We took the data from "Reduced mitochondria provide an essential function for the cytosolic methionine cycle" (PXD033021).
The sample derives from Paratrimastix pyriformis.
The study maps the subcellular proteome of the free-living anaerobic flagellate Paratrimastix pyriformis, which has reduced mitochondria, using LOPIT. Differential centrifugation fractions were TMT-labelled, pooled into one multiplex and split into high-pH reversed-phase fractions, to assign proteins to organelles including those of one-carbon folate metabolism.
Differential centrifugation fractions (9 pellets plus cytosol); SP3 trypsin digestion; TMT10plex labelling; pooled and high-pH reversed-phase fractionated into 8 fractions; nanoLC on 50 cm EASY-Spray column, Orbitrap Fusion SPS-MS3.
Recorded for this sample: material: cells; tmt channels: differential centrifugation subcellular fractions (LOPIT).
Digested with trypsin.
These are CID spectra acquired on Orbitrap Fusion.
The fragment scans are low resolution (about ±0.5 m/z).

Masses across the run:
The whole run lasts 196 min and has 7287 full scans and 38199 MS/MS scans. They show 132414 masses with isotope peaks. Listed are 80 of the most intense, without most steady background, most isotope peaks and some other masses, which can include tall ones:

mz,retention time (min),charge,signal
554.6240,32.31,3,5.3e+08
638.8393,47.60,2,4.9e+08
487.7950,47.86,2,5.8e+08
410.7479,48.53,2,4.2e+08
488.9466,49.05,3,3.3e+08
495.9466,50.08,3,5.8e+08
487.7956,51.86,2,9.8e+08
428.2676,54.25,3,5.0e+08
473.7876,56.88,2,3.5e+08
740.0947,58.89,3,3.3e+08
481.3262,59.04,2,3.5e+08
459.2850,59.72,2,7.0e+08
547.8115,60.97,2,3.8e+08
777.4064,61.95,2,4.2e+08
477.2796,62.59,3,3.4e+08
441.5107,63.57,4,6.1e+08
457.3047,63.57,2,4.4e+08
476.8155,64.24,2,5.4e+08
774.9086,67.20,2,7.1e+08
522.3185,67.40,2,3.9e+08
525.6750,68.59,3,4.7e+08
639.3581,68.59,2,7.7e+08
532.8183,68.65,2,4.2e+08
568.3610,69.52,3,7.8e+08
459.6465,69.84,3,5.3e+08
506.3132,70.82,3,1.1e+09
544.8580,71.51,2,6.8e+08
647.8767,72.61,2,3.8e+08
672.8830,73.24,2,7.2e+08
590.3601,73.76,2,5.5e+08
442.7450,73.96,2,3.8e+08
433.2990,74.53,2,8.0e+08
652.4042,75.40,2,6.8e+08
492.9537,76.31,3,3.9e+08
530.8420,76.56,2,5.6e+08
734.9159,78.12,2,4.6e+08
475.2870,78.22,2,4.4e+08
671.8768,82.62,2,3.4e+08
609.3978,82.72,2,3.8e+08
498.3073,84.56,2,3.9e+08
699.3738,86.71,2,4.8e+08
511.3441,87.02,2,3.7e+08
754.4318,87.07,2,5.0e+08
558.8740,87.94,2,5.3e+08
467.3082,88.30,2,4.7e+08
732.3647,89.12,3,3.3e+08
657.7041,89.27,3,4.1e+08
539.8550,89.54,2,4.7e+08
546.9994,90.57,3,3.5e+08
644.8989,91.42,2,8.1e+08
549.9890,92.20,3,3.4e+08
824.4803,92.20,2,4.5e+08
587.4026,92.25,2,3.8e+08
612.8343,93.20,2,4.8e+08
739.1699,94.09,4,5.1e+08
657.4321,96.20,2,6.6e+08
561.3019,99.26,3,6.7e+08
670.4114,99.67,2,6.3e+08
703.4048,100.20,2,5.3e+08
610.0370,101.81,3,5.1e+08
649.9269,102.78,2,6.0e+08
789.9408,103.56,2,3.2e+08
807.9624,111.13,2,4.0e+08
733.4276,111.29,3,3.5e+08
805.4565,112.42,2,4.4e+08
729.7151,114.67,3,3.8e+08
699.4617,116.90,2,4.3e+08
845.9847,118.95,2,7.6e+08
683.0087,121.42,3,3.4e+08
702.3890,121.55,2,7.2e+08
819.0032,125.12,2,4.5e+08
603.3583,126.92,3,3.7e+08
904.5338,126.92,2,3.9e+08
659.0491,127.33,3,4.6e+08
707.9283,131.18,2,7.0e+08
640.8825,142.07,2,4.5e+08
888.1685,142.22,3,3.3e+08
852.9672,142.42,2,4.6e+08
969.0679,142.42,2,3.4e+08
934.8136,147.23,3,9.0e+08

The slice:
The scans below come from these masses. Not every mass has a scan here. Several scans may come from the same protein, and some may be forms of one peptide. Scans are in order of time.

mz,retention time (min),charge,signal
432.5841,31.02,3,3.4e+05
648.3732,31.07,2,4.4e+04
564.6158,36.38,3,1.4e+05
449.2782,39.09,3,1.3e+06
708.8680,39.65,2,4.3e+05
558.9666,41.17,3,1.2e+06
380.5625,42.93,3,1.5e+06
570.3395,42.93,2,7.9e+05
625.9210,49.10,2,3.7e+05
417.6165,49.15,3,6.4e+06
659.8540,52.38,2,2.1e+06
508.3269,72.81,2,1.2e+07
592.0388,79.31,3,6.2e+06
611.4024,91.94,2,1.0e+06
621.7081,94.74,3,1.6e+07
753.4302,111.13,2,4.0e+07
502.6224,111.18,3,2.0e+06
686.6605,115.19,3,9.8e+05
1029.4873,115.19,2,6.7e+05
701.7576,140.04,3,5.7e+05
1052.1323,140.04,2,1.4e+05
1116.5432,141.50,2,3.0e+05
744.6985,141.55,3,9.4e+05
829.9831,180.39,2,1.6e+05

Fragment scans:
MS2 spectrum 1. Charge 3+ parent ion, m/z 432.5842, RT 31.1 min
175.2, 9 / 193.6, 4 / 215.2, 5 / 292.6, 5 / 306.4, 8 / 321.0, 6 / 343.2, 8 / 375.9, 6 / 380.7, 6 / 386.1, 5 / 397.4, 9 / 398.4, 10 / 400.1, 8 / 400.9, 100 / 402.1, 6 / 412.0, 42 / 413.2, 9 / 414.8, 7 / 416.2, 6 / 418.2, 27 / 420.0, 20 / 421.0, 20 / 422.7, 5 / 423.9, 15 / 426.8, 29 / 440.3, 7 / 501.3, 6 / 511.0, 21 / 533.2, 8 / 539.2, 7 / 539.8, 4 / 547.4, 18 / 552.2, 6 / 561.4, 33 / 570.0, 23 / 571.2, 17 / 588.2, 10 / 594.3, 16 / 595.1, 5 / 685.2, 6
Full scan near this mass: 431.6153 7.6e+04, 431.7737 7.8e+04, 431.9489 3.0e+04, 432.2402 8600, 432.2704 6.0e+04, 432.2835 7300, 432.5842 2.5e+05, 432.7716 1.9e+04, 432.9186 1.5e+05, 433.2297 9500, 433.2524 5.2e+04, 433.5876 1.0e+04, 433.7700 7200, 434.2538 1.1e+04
Peak labels:
* 175.2 = y1+ +R
* 501.3 = y5+
* 588.2 = y6+ +S
* 343.2 = y7++ +P
* 386.1 = b1+ +[+229.1629]-R
* 193.6 = b1++
* 306.4 = b4++ +APG
* 398.4 = b6++ +PS
* 511.0 = b9++ +APG
* 561.4 = b10++ +T
* 440.3 = b2-NH3+
* 594.3 = b4-NH3+
* 426.8 = prec-H2O+++
Assignment: [+229.1629]-RAPGPSAPGTR
How sure: 99%
From: Flagellar associated protein (PAPYR_9295, A0ABQ8U8S0)

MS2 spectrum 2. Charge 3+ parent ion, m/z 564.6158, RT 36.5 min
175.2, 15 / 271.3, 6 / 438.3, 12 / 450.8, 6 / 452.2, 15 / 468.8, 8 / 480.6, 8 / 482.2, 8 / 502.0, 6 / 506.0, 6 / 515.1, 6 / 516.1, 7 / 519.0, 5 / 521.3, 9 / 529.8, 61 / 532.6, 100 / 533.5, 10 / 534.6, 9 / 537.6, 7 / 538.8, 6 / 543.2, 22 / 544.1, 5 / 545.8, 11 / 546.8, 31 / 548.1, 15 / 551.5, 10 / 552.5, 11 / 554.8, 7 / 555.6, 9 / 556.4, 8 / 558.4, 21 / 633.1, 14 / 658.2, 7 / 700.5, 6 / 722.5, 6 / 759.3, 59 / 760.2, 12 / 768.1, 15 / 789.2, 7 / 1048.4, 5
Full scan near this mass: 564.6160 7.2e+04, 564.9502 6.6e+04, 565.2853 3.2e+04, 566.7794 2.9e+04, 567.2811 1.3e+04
Peak labels:
* 175.2 = y1+ +R
* 633.1 = y6+
* 789.2 = y8+ +GV
* 452.2 = b5++
* 480.6 = b6++ +G
* 658.2 = b10++
* 759.3 = b12++ +SD
* 450.8 = y9-H2O++
* 515.1 = y10-H2O++
* 521.3 = b7-H2O++
Assignment: [+229.1629]-RQMEEGVAANSDR
How sure: 50%
From: V-type proton ATPase subunit G (PAPYR_2501, A0ABQ8URV0), if the peptide is right

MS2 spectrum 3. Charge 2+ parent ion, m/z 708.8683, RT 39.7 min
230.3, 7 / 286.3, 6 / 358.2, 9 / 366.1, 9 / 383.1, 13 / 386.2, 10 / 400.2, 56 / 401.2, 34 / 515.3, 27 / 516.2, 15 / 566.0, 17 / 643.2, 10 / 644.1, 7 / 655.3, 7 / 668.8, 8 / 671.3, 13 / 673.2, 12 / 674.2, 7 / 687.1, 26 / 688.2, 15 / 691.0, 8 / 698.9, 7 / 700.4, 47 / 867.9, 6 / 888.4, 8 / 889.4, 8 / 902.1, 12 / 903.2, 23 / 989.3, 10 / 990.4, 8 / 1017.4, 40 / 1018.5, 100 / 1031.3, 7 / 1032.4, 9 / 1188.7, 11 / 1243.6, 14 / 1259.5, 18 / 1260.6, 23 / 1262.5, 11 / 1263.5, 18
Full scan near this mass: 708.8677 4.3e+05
Peak labels:
* 400.2 = y3+ +PQR
* 673.2 = y6+ +SGE
* 1031.3 = y10+
* 566.0 = y11++ +V
* 386.2 = b2+ +[+229.1629]-GV
* 515.3 = b3+ +E
* 643.2 = b5+ +GA
* 888.4 = b8+ +TSG
* 1017.4 = b9+ +E
* 383.1 = y3-NH3+
* 655.3 = y6-H2O+
* 358.2 = a2+
* 674.2 = y6+ 13C
Assignment: [+229.1629]-GVEGATSGEPQR
How sure: 99%
From: EGF-like domain-containing protein (PAPYR_1514, A0ABQ8UW96)

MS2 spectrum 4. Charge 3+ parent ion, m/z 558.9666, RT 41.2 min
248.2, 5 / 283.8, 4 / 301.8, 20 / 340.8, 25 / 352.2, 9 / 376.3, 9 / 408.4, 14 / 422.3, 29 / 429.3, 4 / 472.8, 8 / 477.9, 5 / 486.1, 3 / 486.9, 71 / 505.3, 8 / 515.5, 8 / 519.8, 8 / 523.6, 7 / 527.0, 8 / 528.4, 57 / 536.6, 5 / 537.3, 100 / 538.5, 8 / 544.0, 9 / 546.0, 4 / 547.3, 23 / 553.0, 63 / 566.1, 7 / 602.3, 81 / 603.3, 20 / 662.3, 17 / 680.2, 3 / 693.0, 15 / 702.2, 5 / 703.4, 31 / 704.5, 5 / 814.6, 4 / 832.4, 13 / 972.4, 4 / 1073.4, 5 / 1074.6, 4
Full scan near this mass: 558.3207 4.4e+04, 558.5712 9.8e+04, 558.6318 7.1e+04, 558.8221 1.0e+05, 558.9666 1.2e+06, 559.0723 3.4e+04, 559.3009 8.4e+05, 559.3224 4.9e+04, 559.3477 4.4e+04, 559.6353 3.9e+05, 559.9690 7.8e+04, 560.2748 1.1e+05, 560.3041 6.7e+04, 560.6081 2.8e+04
Peak labels:
* 376.3 = y1+ +K[+229.1629]
* 505.3 = y2+ +E
* 602.3 = y3+ +P
* 301.8 = y3++
* 703.4 = y4+ +T
* 352.2 = y4++
* 832.4 = y5+ +E
* 429.3 = b2+ +[+229.1629]-QA
* 283.8 = b3++ +H
* 680.2 = b4+ +N
* 340.8 = b4++
* 422.3 = b5++ +Y
* 972.4 = b6+ +E
* 486.9 = b6++
* 1073.4 = b7+ +T
* 537.3 = b7++
* 662.3 = b4-H2O+
* 528.4 = b7-H2O++
* 553.0 = prec-H2O+++
* 603.3 = y3+ 13C
* 704.5 = y4+ 13C
* 1074.6 = b7+ 13C
Assignment: [+229.1629]-QAHNYETPEK[+229.1629]
How sure: 99%
From: glutamine--fructose-6-phosphate transaminase (isomerizing) (PAPYR_7216, A0ABQ8UDD4)

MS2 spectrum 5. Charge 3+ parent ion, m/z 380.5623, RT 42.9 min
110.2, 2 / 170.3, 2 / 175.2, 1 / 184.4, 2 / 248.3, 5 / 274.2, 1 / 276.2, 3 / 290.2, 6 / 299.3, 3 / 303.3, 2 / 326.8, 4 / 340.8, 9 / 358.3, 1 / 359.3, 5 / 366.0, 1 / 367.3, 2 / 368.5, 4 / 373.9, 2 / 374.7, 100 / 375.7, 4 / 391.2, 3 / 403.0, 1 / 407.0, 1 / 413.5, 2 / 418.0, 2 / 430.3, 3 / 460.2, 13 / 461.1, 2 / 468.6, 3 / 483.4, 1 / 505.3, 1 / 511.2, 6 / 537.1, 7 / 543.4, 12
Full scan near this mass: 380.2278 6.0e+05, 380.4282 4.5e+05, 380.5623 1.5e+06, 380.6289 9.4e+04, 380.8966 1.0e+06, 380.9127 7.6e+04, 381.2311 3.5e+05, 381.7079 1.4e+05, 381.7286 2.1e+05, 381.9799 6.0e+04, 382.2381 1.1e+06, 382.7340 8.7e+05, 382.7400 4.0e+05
Peak labels:
* 460.2 = y4+
* 299.3 = y5++ +H
* 430.3 = b2+ +[+229.1629]-EA
* 543.4 = b3+ +L
* 340.8 = b4++ +H
* 290.2 = y5-H2O++
* 374.7 = prec-H2O+++
* 461.1 = y4+ 13C
Assignment: [+229.1629]-EALHTAIR
How sure: 99%
From: glutamine--fructose-6-phosphate transaminase (isomerizing) (PAPYR_7216, A0ABQ8UDD4)

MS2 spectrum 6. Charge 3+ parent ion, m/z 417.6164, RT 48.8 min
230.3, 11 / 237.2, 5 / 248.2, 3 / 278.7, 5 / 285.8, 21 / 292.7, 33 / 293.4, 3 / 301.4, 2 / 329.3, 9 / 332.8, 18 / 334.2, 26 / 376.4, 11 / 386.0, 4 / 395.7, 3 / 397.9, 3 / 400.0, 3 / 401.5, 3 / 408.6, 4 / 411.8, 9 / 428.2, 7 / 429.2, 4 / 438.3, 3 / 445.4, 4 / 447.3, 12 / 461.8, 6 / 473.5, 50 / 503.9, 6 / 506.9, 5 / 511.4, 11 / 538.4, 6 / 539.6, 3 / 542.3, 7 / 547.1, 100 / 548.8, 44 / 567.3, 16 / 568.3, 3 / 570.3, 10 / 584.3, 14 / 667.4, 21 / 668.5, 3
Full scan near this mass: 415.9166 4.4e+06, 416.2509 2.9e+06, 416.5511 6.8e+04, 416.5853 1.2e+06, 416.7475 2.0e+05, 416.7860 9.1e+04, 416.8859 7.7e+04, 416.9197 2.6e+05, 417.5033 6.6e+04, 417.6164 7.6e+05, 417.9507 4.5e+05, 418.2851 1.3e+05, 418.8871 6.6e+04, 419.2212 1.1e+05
Peak labels:
* 376.4 = y1+ +K[+229.1629]
* 473.5 = y2+ +P
* 570.3 = y3+ +P
* 285.8 = y3++
* 667.4 = y4+ +P
* 334.2 = y4++
* 461.8 = y6++ +VR
* 329.3 = b1+ +[+229.1629]-V
* 428.2 = b2+ +V
* 584.3 = b3+ +R
* 292.7 = b3++
* 438.3 = b6++ +PPP
* 567.3 = b3-NH3+
* 411.8 = prec-H2O+++
* 568.3 = b3-NH3+ 13C
* 668.5 = y4+ 13C
Assignment: [+229.1629]-VVRPPPK[+229.1629]
How sure: 99%
From: peptidylprolyl isomerase (PAPYR_3226, A0ABQ8UN35)

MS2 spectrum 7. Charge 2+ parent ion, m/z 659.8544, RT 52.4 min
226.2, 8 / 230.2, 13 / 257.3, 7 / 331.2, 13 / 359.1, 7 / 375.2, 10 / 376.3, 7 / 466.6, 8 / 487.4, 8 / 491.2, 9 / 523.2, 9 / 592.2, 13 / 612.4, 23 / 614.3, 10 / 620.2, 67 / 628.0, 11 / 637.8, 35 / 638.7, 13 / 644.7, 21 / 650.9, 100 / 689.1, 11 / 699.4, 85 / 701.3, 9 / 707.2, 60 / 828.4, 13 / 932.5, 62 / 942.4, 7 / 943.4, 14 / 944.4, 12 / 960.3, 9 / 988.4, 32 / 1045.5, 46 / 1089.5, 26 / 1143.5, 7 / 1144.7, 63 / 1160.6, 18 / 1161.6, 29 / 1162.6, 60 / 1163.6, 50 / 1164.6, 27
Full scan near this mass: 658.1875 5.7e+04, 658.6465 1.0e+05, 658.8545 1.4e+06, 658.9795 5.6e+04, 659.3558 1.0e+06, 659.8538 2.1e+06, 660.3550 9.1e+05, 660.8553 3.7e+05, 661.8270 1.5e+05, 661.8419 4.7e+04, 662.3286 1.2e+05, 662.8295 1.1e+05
Peak labels:
* 612.4 = y5+
* 699.4 = y6+ +S
* 828.4 = y7+ +E
* 988.4 = y8+ +C[+57.0215]
* 331.2 = b1+ +[+229.1629]-T
* 491.2 = b2+ +C[+57.0215]
* 620.2 = b3+ +E
* 707.2 = b4+ +S
* 932.5 = b6+ +PQ
* 1045.5 = b7+ +I
* 1144.7 = b8+ +V
* 257.3 = y2-NH3+
* 689.1 = b4-H2O+
* 592.2 = a3+
* 650.9 = prec-H2O++
Assignment: [+229.1629]-TC[+57.0215]ESPQIVR
How sure: 99%
From: Serine/threonine-protein kinase 4 (PAPYR_4409, A0ABQ8UKB5)

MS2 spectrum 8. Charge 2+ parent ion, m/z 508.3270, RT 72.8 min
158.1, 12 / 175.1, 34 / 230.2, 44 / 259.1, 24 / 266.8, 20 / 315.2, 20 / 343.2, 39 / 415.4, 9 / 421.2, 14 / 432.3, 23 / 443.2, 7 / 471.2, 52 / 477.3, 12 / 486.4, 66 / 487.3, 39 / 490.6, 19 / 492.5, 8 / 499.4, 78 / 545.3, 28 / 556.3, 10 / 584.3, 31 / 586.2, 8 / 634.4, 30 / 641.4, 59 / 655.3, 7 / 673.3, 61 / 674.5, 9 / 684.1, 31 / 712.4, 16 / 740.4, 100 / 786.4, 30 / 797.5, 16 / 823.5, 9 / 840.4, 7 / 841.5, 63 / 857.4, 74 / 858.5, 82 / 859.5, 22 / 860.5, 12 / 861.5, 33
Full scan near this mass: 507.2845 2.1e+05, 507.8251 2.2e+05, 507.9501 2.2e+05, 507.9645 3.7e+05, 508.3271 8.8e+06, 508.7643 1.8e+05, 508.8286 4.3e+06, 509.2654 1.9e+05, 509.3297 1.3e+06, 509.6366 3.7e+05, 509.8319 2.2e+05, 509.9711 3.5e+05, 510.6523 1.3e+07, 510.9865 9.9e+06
Peak labels:
* 175.1 = y1+ +R
* 432.3 = y4+ +GVT
* 545.3 = y5+ +I
* 673.3 = y6+ +Q
* 343.2 = b1+ +[+229.1629]-L
* 471.2 = b2+ +Q
* 584.3 = b3+ +I
* 641.4 = b4+ +G
* 740.4 = b5+ +V
* 841.5 = b6+ +T
* 158.1 = y1-NH3+
* 259.1 = y2-NH3+
* 655.3 = y6-H2O+
* 823.5 = b6-H2O+
* 315.2 = a1+
* 443.2 = a2+
* 556.3 = a3+
* 499.4 = prec-H2O++
Assignment: [+229.1629]-LQIGVTR
How sure: 99%
From: peptidylprolyl isomerase (PAPYR_3226, A0ABQ8UN35)

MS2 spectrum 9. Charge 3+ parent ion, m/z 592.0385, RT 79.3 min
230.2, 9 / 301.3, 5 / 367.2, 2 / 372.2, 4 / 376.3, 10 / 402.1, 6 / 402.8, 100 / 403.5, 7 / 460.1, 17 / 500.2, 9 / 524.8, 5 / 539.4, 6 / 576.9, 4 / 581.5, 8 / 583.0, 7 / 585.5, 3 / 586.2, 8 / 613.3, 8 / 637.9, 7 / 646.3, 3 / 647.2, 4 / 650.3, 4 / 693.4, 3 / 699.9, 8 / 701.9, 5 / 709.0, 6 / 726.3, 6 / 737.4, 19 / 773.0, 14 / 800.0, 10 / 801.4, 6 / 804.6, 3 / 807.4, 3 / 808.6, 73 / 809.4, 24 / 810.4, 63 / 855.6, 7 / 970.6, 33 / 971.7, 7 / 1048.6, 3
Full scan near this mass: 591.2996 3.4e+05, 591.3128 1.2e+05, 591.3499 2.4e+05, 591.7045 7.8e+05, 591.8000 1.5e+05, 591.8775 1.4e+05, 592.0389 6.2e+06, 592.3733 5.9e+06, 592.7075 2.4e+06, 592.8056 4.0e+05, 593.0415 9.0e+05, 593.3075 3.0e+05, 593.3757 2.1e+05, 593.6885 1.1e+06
Peak labels:
* 376.3 = y1+ +K[+229.1629]
* 804.6 = y3+ +AK[+229.1629]
* 402.8 = y3++
* 460.1 = y4++ +D
* 1048.6 = y5+ +E
* 524.8 = y5++
* 581.5 = y6++ +I
* 637.9 = y7++ +I
* 701.9 = y8++ +Q
* 737.4 = y9++ +A
* 301.3 = b1+ +[+229.1629]-A
* 372.2 = b2+ +A
* 500.2 = b3+ +Q
* 613.3 = b4+ +I
* 726.3 = b5+ +I
* 855.6 = b6+ +E
* 970.6 = b7+ +D
* 699.9 = b9++ +AK[+229.1629]
* 586.2 = prec-H2O+++
* 971.7 = b7+ 13C
Assignment: [+229.1629]-AAQIIEDAK[+229.1629]K[+229.1629]
How sure: 99%
From: V-type proton ATPase subunit G (PAPYR_2501, A0ABQ8URV0)

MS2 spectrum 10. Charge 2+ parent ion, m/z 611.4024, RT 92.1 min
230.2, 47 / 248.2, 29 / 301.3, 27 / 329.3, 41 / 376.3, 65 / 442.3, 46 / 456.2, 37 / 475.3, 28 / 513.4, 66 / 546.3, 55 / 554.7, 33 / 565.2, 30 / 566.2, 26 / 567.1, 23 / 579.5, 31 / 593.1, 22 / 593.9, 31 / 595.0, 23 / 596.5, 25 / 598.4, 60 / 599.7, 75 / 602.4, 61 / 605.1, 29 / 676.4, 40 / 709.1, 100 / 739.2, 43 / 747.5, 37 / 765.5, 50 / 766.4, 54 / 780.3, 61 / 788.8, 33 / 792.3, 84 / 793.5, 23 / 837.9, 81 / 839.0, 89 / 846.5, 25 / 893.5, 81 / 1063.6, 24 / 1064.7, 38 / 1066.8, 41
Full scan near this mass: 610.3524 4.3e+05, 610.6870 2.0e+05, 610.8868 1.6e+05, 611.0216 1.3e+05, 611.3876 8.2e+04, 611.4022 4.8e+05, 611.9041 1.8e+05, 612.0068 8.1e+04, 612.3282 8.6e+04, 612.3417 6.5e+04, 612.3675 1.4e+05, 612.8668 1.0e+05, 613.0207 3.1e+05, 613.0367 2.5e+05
Peak labels:
* 376.3 = y1+ +K[+229.1629]
* 475.3 = y2+ +V
* 546.3 = y3+ +A
* 780.3 = y5+ +AY
* 893.5 = y6+ +L
* 329.3 = b1+ +[+229.1629]-V
* 442.3 = b2+ +L
* 513.4 = b3+ +A
* 676.4 = b4+ +Y
* 747.5 = b5+ +A
* 846.5 = b6+ +V
* 301.3 = a1+
* 602.4 = prec-H2O++
Assignment: [+229.1629]-VLAYAVK[+229.1629]
How sure: 99%
From: Flagellar associated protein (PAPYR_9295, A0ABQ8U8S0)

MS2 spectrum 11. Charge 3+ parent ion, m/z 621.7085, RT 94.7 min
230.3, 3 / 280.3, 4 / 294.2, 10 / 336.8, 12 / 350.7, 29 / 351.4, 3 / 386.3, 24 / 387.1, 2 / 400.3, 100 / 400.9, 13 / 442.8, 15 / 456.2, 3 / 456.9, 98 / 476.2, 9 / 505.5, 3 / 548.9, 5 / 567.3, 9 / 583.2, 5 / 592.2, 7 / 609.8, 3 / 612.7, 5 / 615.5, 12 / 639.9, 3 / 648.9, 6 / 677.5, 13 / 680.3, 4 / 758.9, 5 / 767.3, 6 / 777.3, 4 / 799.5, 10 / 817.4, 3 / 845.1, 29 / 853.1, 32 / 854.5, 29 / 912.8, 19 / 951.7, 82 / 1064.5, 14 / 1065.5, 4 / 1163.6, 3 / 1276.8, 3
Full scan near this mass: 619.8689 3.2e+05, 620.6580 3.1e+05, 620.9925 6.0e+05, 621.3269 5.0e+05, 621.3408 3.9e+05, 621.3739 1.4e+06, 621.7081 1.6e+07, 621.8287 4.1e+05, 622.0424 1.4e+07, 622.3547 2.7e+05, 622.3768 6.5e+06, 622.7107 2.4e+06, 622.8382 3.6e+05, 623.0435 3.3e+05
Peak labels:
* 567.3 = y5+
* 680.3 = y6+ +L
* 767.3 = y7+ +S
* 854.5 = y8+ +S
* 951.7 = y9+ +P
* 476.2 = y9++
* 1064.5 = y10+ +I
* 1163.6 = y11+ +V
* 1276.8 = y12+ +L
* 294.2 = b1++ +[+229.1629]-K[+229.1629]
* 350.7 = b2++ +L
* 799.5 = b3+ +V
* 400.3 = b3++
* 912.8 = b4+ +I
* 456.9 = b4++
* 505.5 = b5++ +P
* 548.9 = b6++ +S
* 648.9 = b8++ +SL
* 677.5 = b9++ +G
* 758.9 = b10++ +Y
* 845.1 = b12++ +GD
* 639.9 = b8-H2O++
* 1065.5 = y10+ 13C
Assignment: [+229.1629]-K[+229.1629]LVIPSSLGYGDR
How sure: 99%
From: peptidylprolyl isomerase (PAPYR_3226, A0ABQ8UN35)

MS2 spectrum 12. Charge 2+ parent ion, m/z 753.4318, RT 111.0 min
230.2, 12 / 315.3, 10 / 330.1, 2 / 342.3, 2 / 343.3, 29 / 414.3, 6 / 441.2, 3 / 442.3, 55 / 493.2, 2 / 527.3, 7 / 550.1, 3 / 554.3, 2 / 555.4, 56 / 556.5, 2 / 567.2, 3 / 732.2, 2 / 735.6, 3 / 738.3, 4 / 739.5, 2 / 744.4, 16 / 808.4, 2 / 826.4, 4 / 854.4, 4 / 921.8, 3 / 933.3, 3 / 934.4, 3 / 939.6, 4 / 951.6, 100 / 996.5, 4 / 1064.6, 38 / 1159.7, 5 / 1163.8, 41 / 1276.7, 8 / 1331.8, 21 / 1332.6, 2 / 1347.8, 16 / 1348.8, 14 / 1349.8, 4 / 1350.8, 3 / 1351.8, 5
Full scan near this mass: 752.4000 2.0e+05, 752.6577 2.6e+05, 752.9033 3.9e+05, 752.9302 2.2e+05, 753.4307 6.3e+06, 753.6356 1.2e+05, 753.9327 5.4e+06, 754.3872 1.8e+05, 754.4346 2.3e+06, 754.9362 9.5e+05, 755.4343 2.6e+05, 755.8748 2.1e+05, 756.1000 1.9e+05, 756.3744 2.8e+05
Compared with scan 11, the neutral mass is about 357.25 Da lighter. Recurring here: scan 11's y5+, y8+, y9+, y10+ and y11+. Shifted by that mass: scan 11's b3+ to 442.3 (b2+ here), b4+ to 555.4 (b3+ here).
Peak labels:
* 567.2 = y5+
* 854.4 = y8+ +SSL
* 951.6 = y9+ +P
* 1064.6 = y10+ +I
* 1163.8 = y11+ +V
* 343.3 = b1+ +[+229.1629]-L
* 442.3 = b2+ +V
* 555.4 = b3+ +I
* 826.4 = b6+ +PSS
* 939.6 = b7+ +L
* 996.5 = b8+ +G
* 1159.7 = b9+ +Y
* 1331.8 = b11+ +GD
* 330.1 = y3-NH3+
* 493.2 = y4-NH3+
* 550.1 = y5-NH3+
* 933.3 = y9-H2O+
* 808.4 = b6-H2O+
* 921.8 = b7-H2O+
* 315.3 = a1+
* 414.3 = a2+
* 527.3 = a3+
* 744.4 = prec-H2O++
* 556.5 = b3+ 13C
Assignment: [+229.1629]-LVIPSSLGYGDR
How sure: 99%
From: peptidylprolyl isomerase (PAPYR_3226, A0ABQ8UN35)

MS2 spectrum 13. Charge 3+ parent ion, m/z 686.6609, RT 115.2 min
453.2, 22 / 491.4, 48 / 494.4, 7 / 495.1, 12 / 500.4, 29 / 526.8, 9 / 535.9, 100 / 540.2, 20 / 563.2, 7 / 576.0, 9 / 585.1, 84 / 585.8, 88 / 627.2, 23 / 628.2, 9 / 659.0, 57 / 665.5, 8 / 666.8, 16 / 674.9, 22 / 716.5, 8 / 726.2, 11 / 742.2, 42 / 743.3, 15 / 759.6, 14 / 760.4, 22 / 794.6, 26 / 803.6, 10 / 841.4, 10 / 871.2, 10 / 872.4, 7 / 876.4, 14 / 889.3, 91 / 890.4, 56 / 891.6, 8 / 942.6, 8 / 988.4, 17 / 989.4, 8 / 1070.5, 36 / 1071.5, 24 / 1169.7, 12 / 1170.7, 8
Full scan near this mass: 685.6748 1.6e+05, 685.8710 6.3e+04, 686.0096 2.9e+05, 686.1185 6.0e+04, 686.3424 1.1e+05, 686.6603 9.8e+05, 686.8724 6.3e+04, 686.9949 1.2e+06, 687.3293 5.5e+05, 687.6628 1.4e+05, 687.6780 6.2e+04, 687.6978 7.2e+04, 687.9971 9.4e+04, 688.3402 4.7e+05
Peak labels:
* 453.2 = y3+ +YDR
* 540.2 = y4+ +S
* 627.2 = y5+ +S
* 742.2 = y6+ +D
* 889.3 = y7+ +F
* 988.4 = y8+ +V
* 495.1 = y8++
* 666.8 = y12++
* 563.2 = b3+ +[+229.1629]-GYL
* 726.2 = b4+ +Y
* 841.4 = b5+ +D
* 1070.5 = b8+ +TGA
* 535.9 = b8++
* 1169.7 = b9+ +V
* 585.8 = b9++
* 659.0 = b10++ +F
* 716.5 = b11++ +D
* 803.6 = b13++ +SS
* 871.2 = y7-H2O+
* 526.8 = b8-H2O++
* 942.6 = b15++ or b6+
* 628.2 = y5+ 13C
* 743.3 = y6+ 13C
* 890.4 = y7+ 13C
* 989.4 = y8+ 13C
* 1071.5 = b8+ 13C
* 1170.7 = b9+ 13C
Assignment: [+229.1629]-GYLYDTGAVFDSSYDR
How sure: 99%
From: peptidylprolyl isomerase (PAPYR_3226, A0ABQ8UN35)

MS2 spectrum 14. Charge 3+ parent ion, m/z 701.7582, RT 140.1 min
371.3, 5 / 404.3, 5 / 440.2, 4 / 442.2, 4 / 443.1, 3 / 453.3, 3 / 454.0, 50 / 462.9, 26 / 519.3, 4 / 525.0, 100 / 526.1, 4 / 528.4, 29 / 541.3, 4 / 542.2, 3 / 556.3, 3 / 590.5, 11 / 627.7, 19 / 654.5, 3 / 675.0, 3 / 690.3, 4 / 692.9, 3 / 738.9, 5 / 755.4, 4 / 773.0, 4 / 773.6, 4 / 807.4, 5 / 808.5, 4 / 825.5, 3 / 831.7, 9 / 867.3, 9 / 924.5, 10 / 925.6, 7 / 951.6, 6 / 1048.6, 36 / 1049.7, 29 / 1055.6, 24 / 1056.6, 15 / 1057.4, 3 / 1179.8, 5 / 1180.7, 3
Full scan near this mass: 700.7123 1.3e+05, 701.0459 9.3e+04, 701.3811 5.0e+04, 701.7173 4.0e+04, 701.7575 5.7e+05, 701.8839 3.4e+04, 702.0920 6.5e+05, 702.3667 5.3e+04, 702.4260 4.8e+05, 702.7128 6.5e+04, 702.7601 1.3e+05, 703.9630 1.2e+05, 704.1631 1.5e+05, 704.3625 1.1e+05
Peak labels:
* 371.3 = y3+ +PVR
* 442.2 = y4+ +A
* 541.3 = y5+ +V
* 654.5 = y6+ +I
* 755.4 = y7+ +T
* 951.6 = y9+ +PV
* 1048.6 = y10+ +P
* 525.0 = y10++
* 1179.8 = y11+ +M
* 590.5 = y11++
* 738.9 = y14++ +PTV
* 556.3 = b4+
* 825.5 = b7+ +APT
* 924.5 = b8+ +V
* 462.9 = b8++
* 1055.6 = b9+ +M
* 528.4 = b9++
* 675.0 = b12++ +PPV
* 831.7 = b15++ +TIV
* 867.3 = b16++ +A
* 519.3 = b9-H2O++
* 773.0 = b14-H2O++
* 925.6 = b8+ 13C
* 1049.7 = y10+ 13C
* 1056.6 = b9+ 13C
* 1180.7 = y11+ 13C
Assignment: [+229.1629]-GVGLAPTVMPPVTIVAPVR
How sure: 99%
From: Flagellar associated protein (PAPYR_9295, A0ABQ8U8S0)

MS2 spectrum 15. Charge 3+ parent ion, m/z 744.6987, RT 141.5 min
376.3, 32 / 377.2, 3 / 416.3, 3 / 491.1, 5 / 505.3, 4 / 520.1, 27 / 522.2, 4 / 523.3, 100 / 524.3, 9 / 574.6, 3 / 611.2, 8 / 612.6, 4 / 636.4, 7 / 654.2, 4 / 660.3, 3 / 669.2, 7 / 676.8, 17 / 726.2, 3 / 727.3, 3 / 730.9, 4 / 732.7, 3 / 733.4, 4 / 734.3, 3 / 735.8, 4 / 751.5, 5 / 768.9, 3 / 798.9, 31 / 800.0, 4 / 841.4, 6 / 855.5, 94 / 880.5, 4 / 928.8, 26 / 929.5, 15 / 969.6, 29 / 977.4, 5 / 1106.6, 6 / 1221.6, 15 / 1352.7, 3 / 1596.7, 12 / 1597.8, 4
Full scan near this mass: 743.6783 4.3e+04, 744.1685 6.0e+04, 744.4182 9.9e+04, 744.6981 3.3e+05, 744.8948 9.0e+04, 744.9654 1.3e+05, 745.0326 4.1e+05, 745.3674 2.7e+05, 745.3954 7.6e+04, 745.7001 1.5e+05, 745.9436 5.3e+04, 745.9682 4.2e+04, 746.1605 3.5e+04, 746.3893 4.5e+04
Peak labels:
* 376.3 = y1+ +K[+229.1629]
* 523.3 = y2+ +F
* 636.4 = y3+ +I
* 751.5 = y4+ +D
* 880.5 = y5+ +E
* 733.4 = b4+
* 977.4 = b6+ +DE
* 1106.6 = b7+ +E
* 1221.6 = b8+ +D
* 611.2 = b8++
* 1352.7 = b9+ +M
* 676.8 = b9++
* 798.9 = b11++ +ED
* 855.5 = b12++ +I
* 928.8 = b13++ +F
* 505.3 = y2-H2O+
* 1596.7 = b11+ or y11-H2O+
* 377.2 = y1+ 13C
* 524.3 = y2+ 13C
Assignment: [+229.1629]-IQFDDEEDMEDIFK[+229.1629]
How sure: 99%
From: Serine/threonine-protein kinase 4 (PAPYR_4409, A0ABQ8UKB5)

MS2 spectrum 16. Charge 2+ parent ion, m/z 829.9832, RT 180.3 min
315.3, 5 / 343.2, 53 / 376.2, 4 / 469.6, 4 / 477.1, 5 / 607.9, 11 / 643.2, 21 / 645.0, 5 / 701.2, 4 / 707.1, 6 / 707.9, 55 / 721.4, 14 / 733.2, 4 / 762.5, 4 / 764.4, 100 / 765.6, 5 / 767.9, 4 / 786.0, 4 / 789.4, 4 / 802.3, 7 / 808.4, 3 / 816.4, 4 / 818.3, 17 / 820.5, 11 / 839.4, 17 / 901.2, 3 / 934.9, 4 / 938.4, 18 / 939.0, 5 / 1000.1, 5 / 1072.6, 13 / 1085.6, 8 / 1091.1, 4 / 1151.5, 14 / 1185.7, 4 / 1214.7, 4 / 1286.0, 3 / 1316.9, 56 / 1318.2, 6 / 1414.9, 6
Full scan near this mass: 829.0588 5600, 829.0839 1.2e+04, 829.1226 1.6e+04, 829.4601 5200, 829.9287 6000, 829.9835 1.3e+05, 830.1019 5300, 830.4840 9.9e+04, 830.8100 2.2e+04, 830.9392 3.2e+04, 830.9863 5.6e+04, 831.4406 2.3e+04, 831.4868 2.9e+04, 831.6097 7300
Peak labels:
* 721.4 = y6+
* 820.5 = y7+ +V
* 1316.9 = y13+
* 343.2 = b1+ +[+229.1629]-I
* 839.4 = b7+
* 938.4 = b8+ +V
* 1085.6 = b9+ +F
* 1214.7 = b10+ +E
* 1414.9 = b12+ +AE
* 315.3 = a1+
Assignment: [+229.1629]-IPGGATLVFEAELL
How sure: 99%
From: peptidylprolyl isomerase (PAPYR_3226, A0ABQ8UN35)

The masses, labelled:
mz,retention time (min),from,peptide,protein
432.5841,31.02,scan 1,[+229.1629]-RAPGPSAPGTR,Flagellar associated protein (A0ABQ8U8S0)
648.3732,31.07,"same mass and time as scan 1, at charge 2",[+229.1629]-RAPGPSAPGTR,Flagellar associated protein (A0ABQ8U8S0)
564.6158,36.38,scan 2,[+229.1629]-RQMEEGVAANSDR (only a guess),"V-type proton ATPase subunit G (A0ABQ8URV0), if the peptide is right"
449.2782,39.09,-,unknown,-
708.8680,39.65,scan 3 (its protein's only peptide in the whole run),[+229.1629]-GVEGATSGEPQR,EGF-like domain-containing protein (A0ABQ8UW96) (rests on one peptide)
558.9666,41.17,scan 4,[+229.1629]-QAHNYETPEK[+229.1629],glutamine--fructose-6-phosphate transaminase (isomerizing) (A0ABQ8UDD4)
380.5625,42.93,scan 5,[+229.1629]-EALHTAIR,glutamine--fructose-6-phosphate transaminase (isomerizing) (A0ABQ8UDD4)
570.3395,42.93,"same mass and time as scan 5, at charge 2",[+229.1629]-EALHTAIR,glutamine--fructose-6-phosphate transaminase (isomerizing) (A0ABQ8UDD4)
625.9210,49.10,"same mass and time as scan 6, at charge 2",[+229.1629]-VVRPPPK[+229.1629],peptidylprolyl isomerase (A0ABQ8UN35)
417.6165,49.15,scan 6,[+229.1629]-VVRPPPK[+229.1629],peptidylprolyl isomerase (A0ABQ8UN35)
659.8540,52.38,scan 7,[+229.1629]-TC[+57.0215]ESPQIVR,Serine/threonine-protein kinase 4 (A0ABQ8UKB5)
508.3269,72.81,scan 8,[+229.1629]-LQIGVTR,peptidylprolyl isomerase (A0ABQ8UN35)
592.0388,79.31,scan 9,[+229.1629]-AAQIIEDAK[+229.1629]K[+229.1629],V-type proton ATPase subunit G (A0ABQ8URV0)
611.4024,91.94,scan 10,[+229.1629]-VLAYAVK[+229.1629],Flagellar associated protein (A0ABQ8U8S0)
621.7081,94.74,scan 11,[+229.1629]-K[+229.1629]LVIPSSLGYGDR,peptidylprolyl isomerase (A0ABQ8UN35)
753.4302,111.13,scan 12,[+229.1629]-LVIPSSLGYGDR,peptidylprolyl isomerase (A0ABQ8UN35)
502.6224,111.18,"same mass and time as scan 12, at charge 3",[+229.1629]-LVIPSSLGYGDR,peptidylprolyl isomerase (A0ABQ8UN35)
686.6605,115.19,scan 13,[+229.1629]-GYLYDTGAVFDSSYDR,peptidylprolyl isomerase (A0ABQ8UN35)
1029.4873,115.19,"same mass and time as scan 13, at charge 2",[+229.1629]-GYLYDTGAVFDSSYDR,peptidylprolyl isomerase (A0ABQ8UN35)
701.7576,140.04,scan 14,[+229.1629]-GVGLAPTVMPPVTIVAPVR,Flagellar associated protein (A0ABQ8U8S0)
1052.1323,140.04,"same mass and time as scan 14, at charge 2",[+229.1629]-GVGLAPTVMPPVTIVAPVR,Flagellar associated protein (A0ABQ8U8S0)
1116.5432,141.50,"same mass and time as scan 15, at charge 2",[+229.1629]-IQFDDEEDMEDIFK[+229.1629],Serine/threonine-protein kinase 4 (A0ABQ8UKB5)
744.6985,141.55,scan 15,[+229.1629]-IQFDDEEDMEDIFK[+229.1629],Serine/threonine-protein kinase 4 (A0ABQ8UKB5)
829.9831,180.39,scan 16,[+229.1629]-IPGGATLVFEAELL,peptidylprolyl isomerase (A0ABQ8UN35)

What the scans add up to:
- Scans 1, 10 and 14: 3 peptides of Flagellar associated protein (PAPYR_9295, A0ABQ8U8S0). These scans cover residues 121-127, 936-954 and 1405-1415 of its 1511 residues.
- Scans 4 and 5: 2 peptides of glutamine--fructose-6-phosphate transaminase (isomerizing) (PAPYR_7216, A0ABQ8UDD4). These scans cover residues 62-71 and 372-379 of its 625 residues.
- Scans 6, 8, 11, 12, 13 and 16: 6 peptides of peptidylprolyl isomerase (PAPYR_3226, A0ABQ8UN35). These scans cover residues 25-31, 33-39, 62-77, 108-120 and 126-139 of its 148 residues.
- Scans 7 and 15: 2 peptides of Serine/threonine-protein kinase 4 (PAPYR_4409, A0ABQ8UKB5). These scans cover residues 48-61 and 68-76 of its 2547 residues.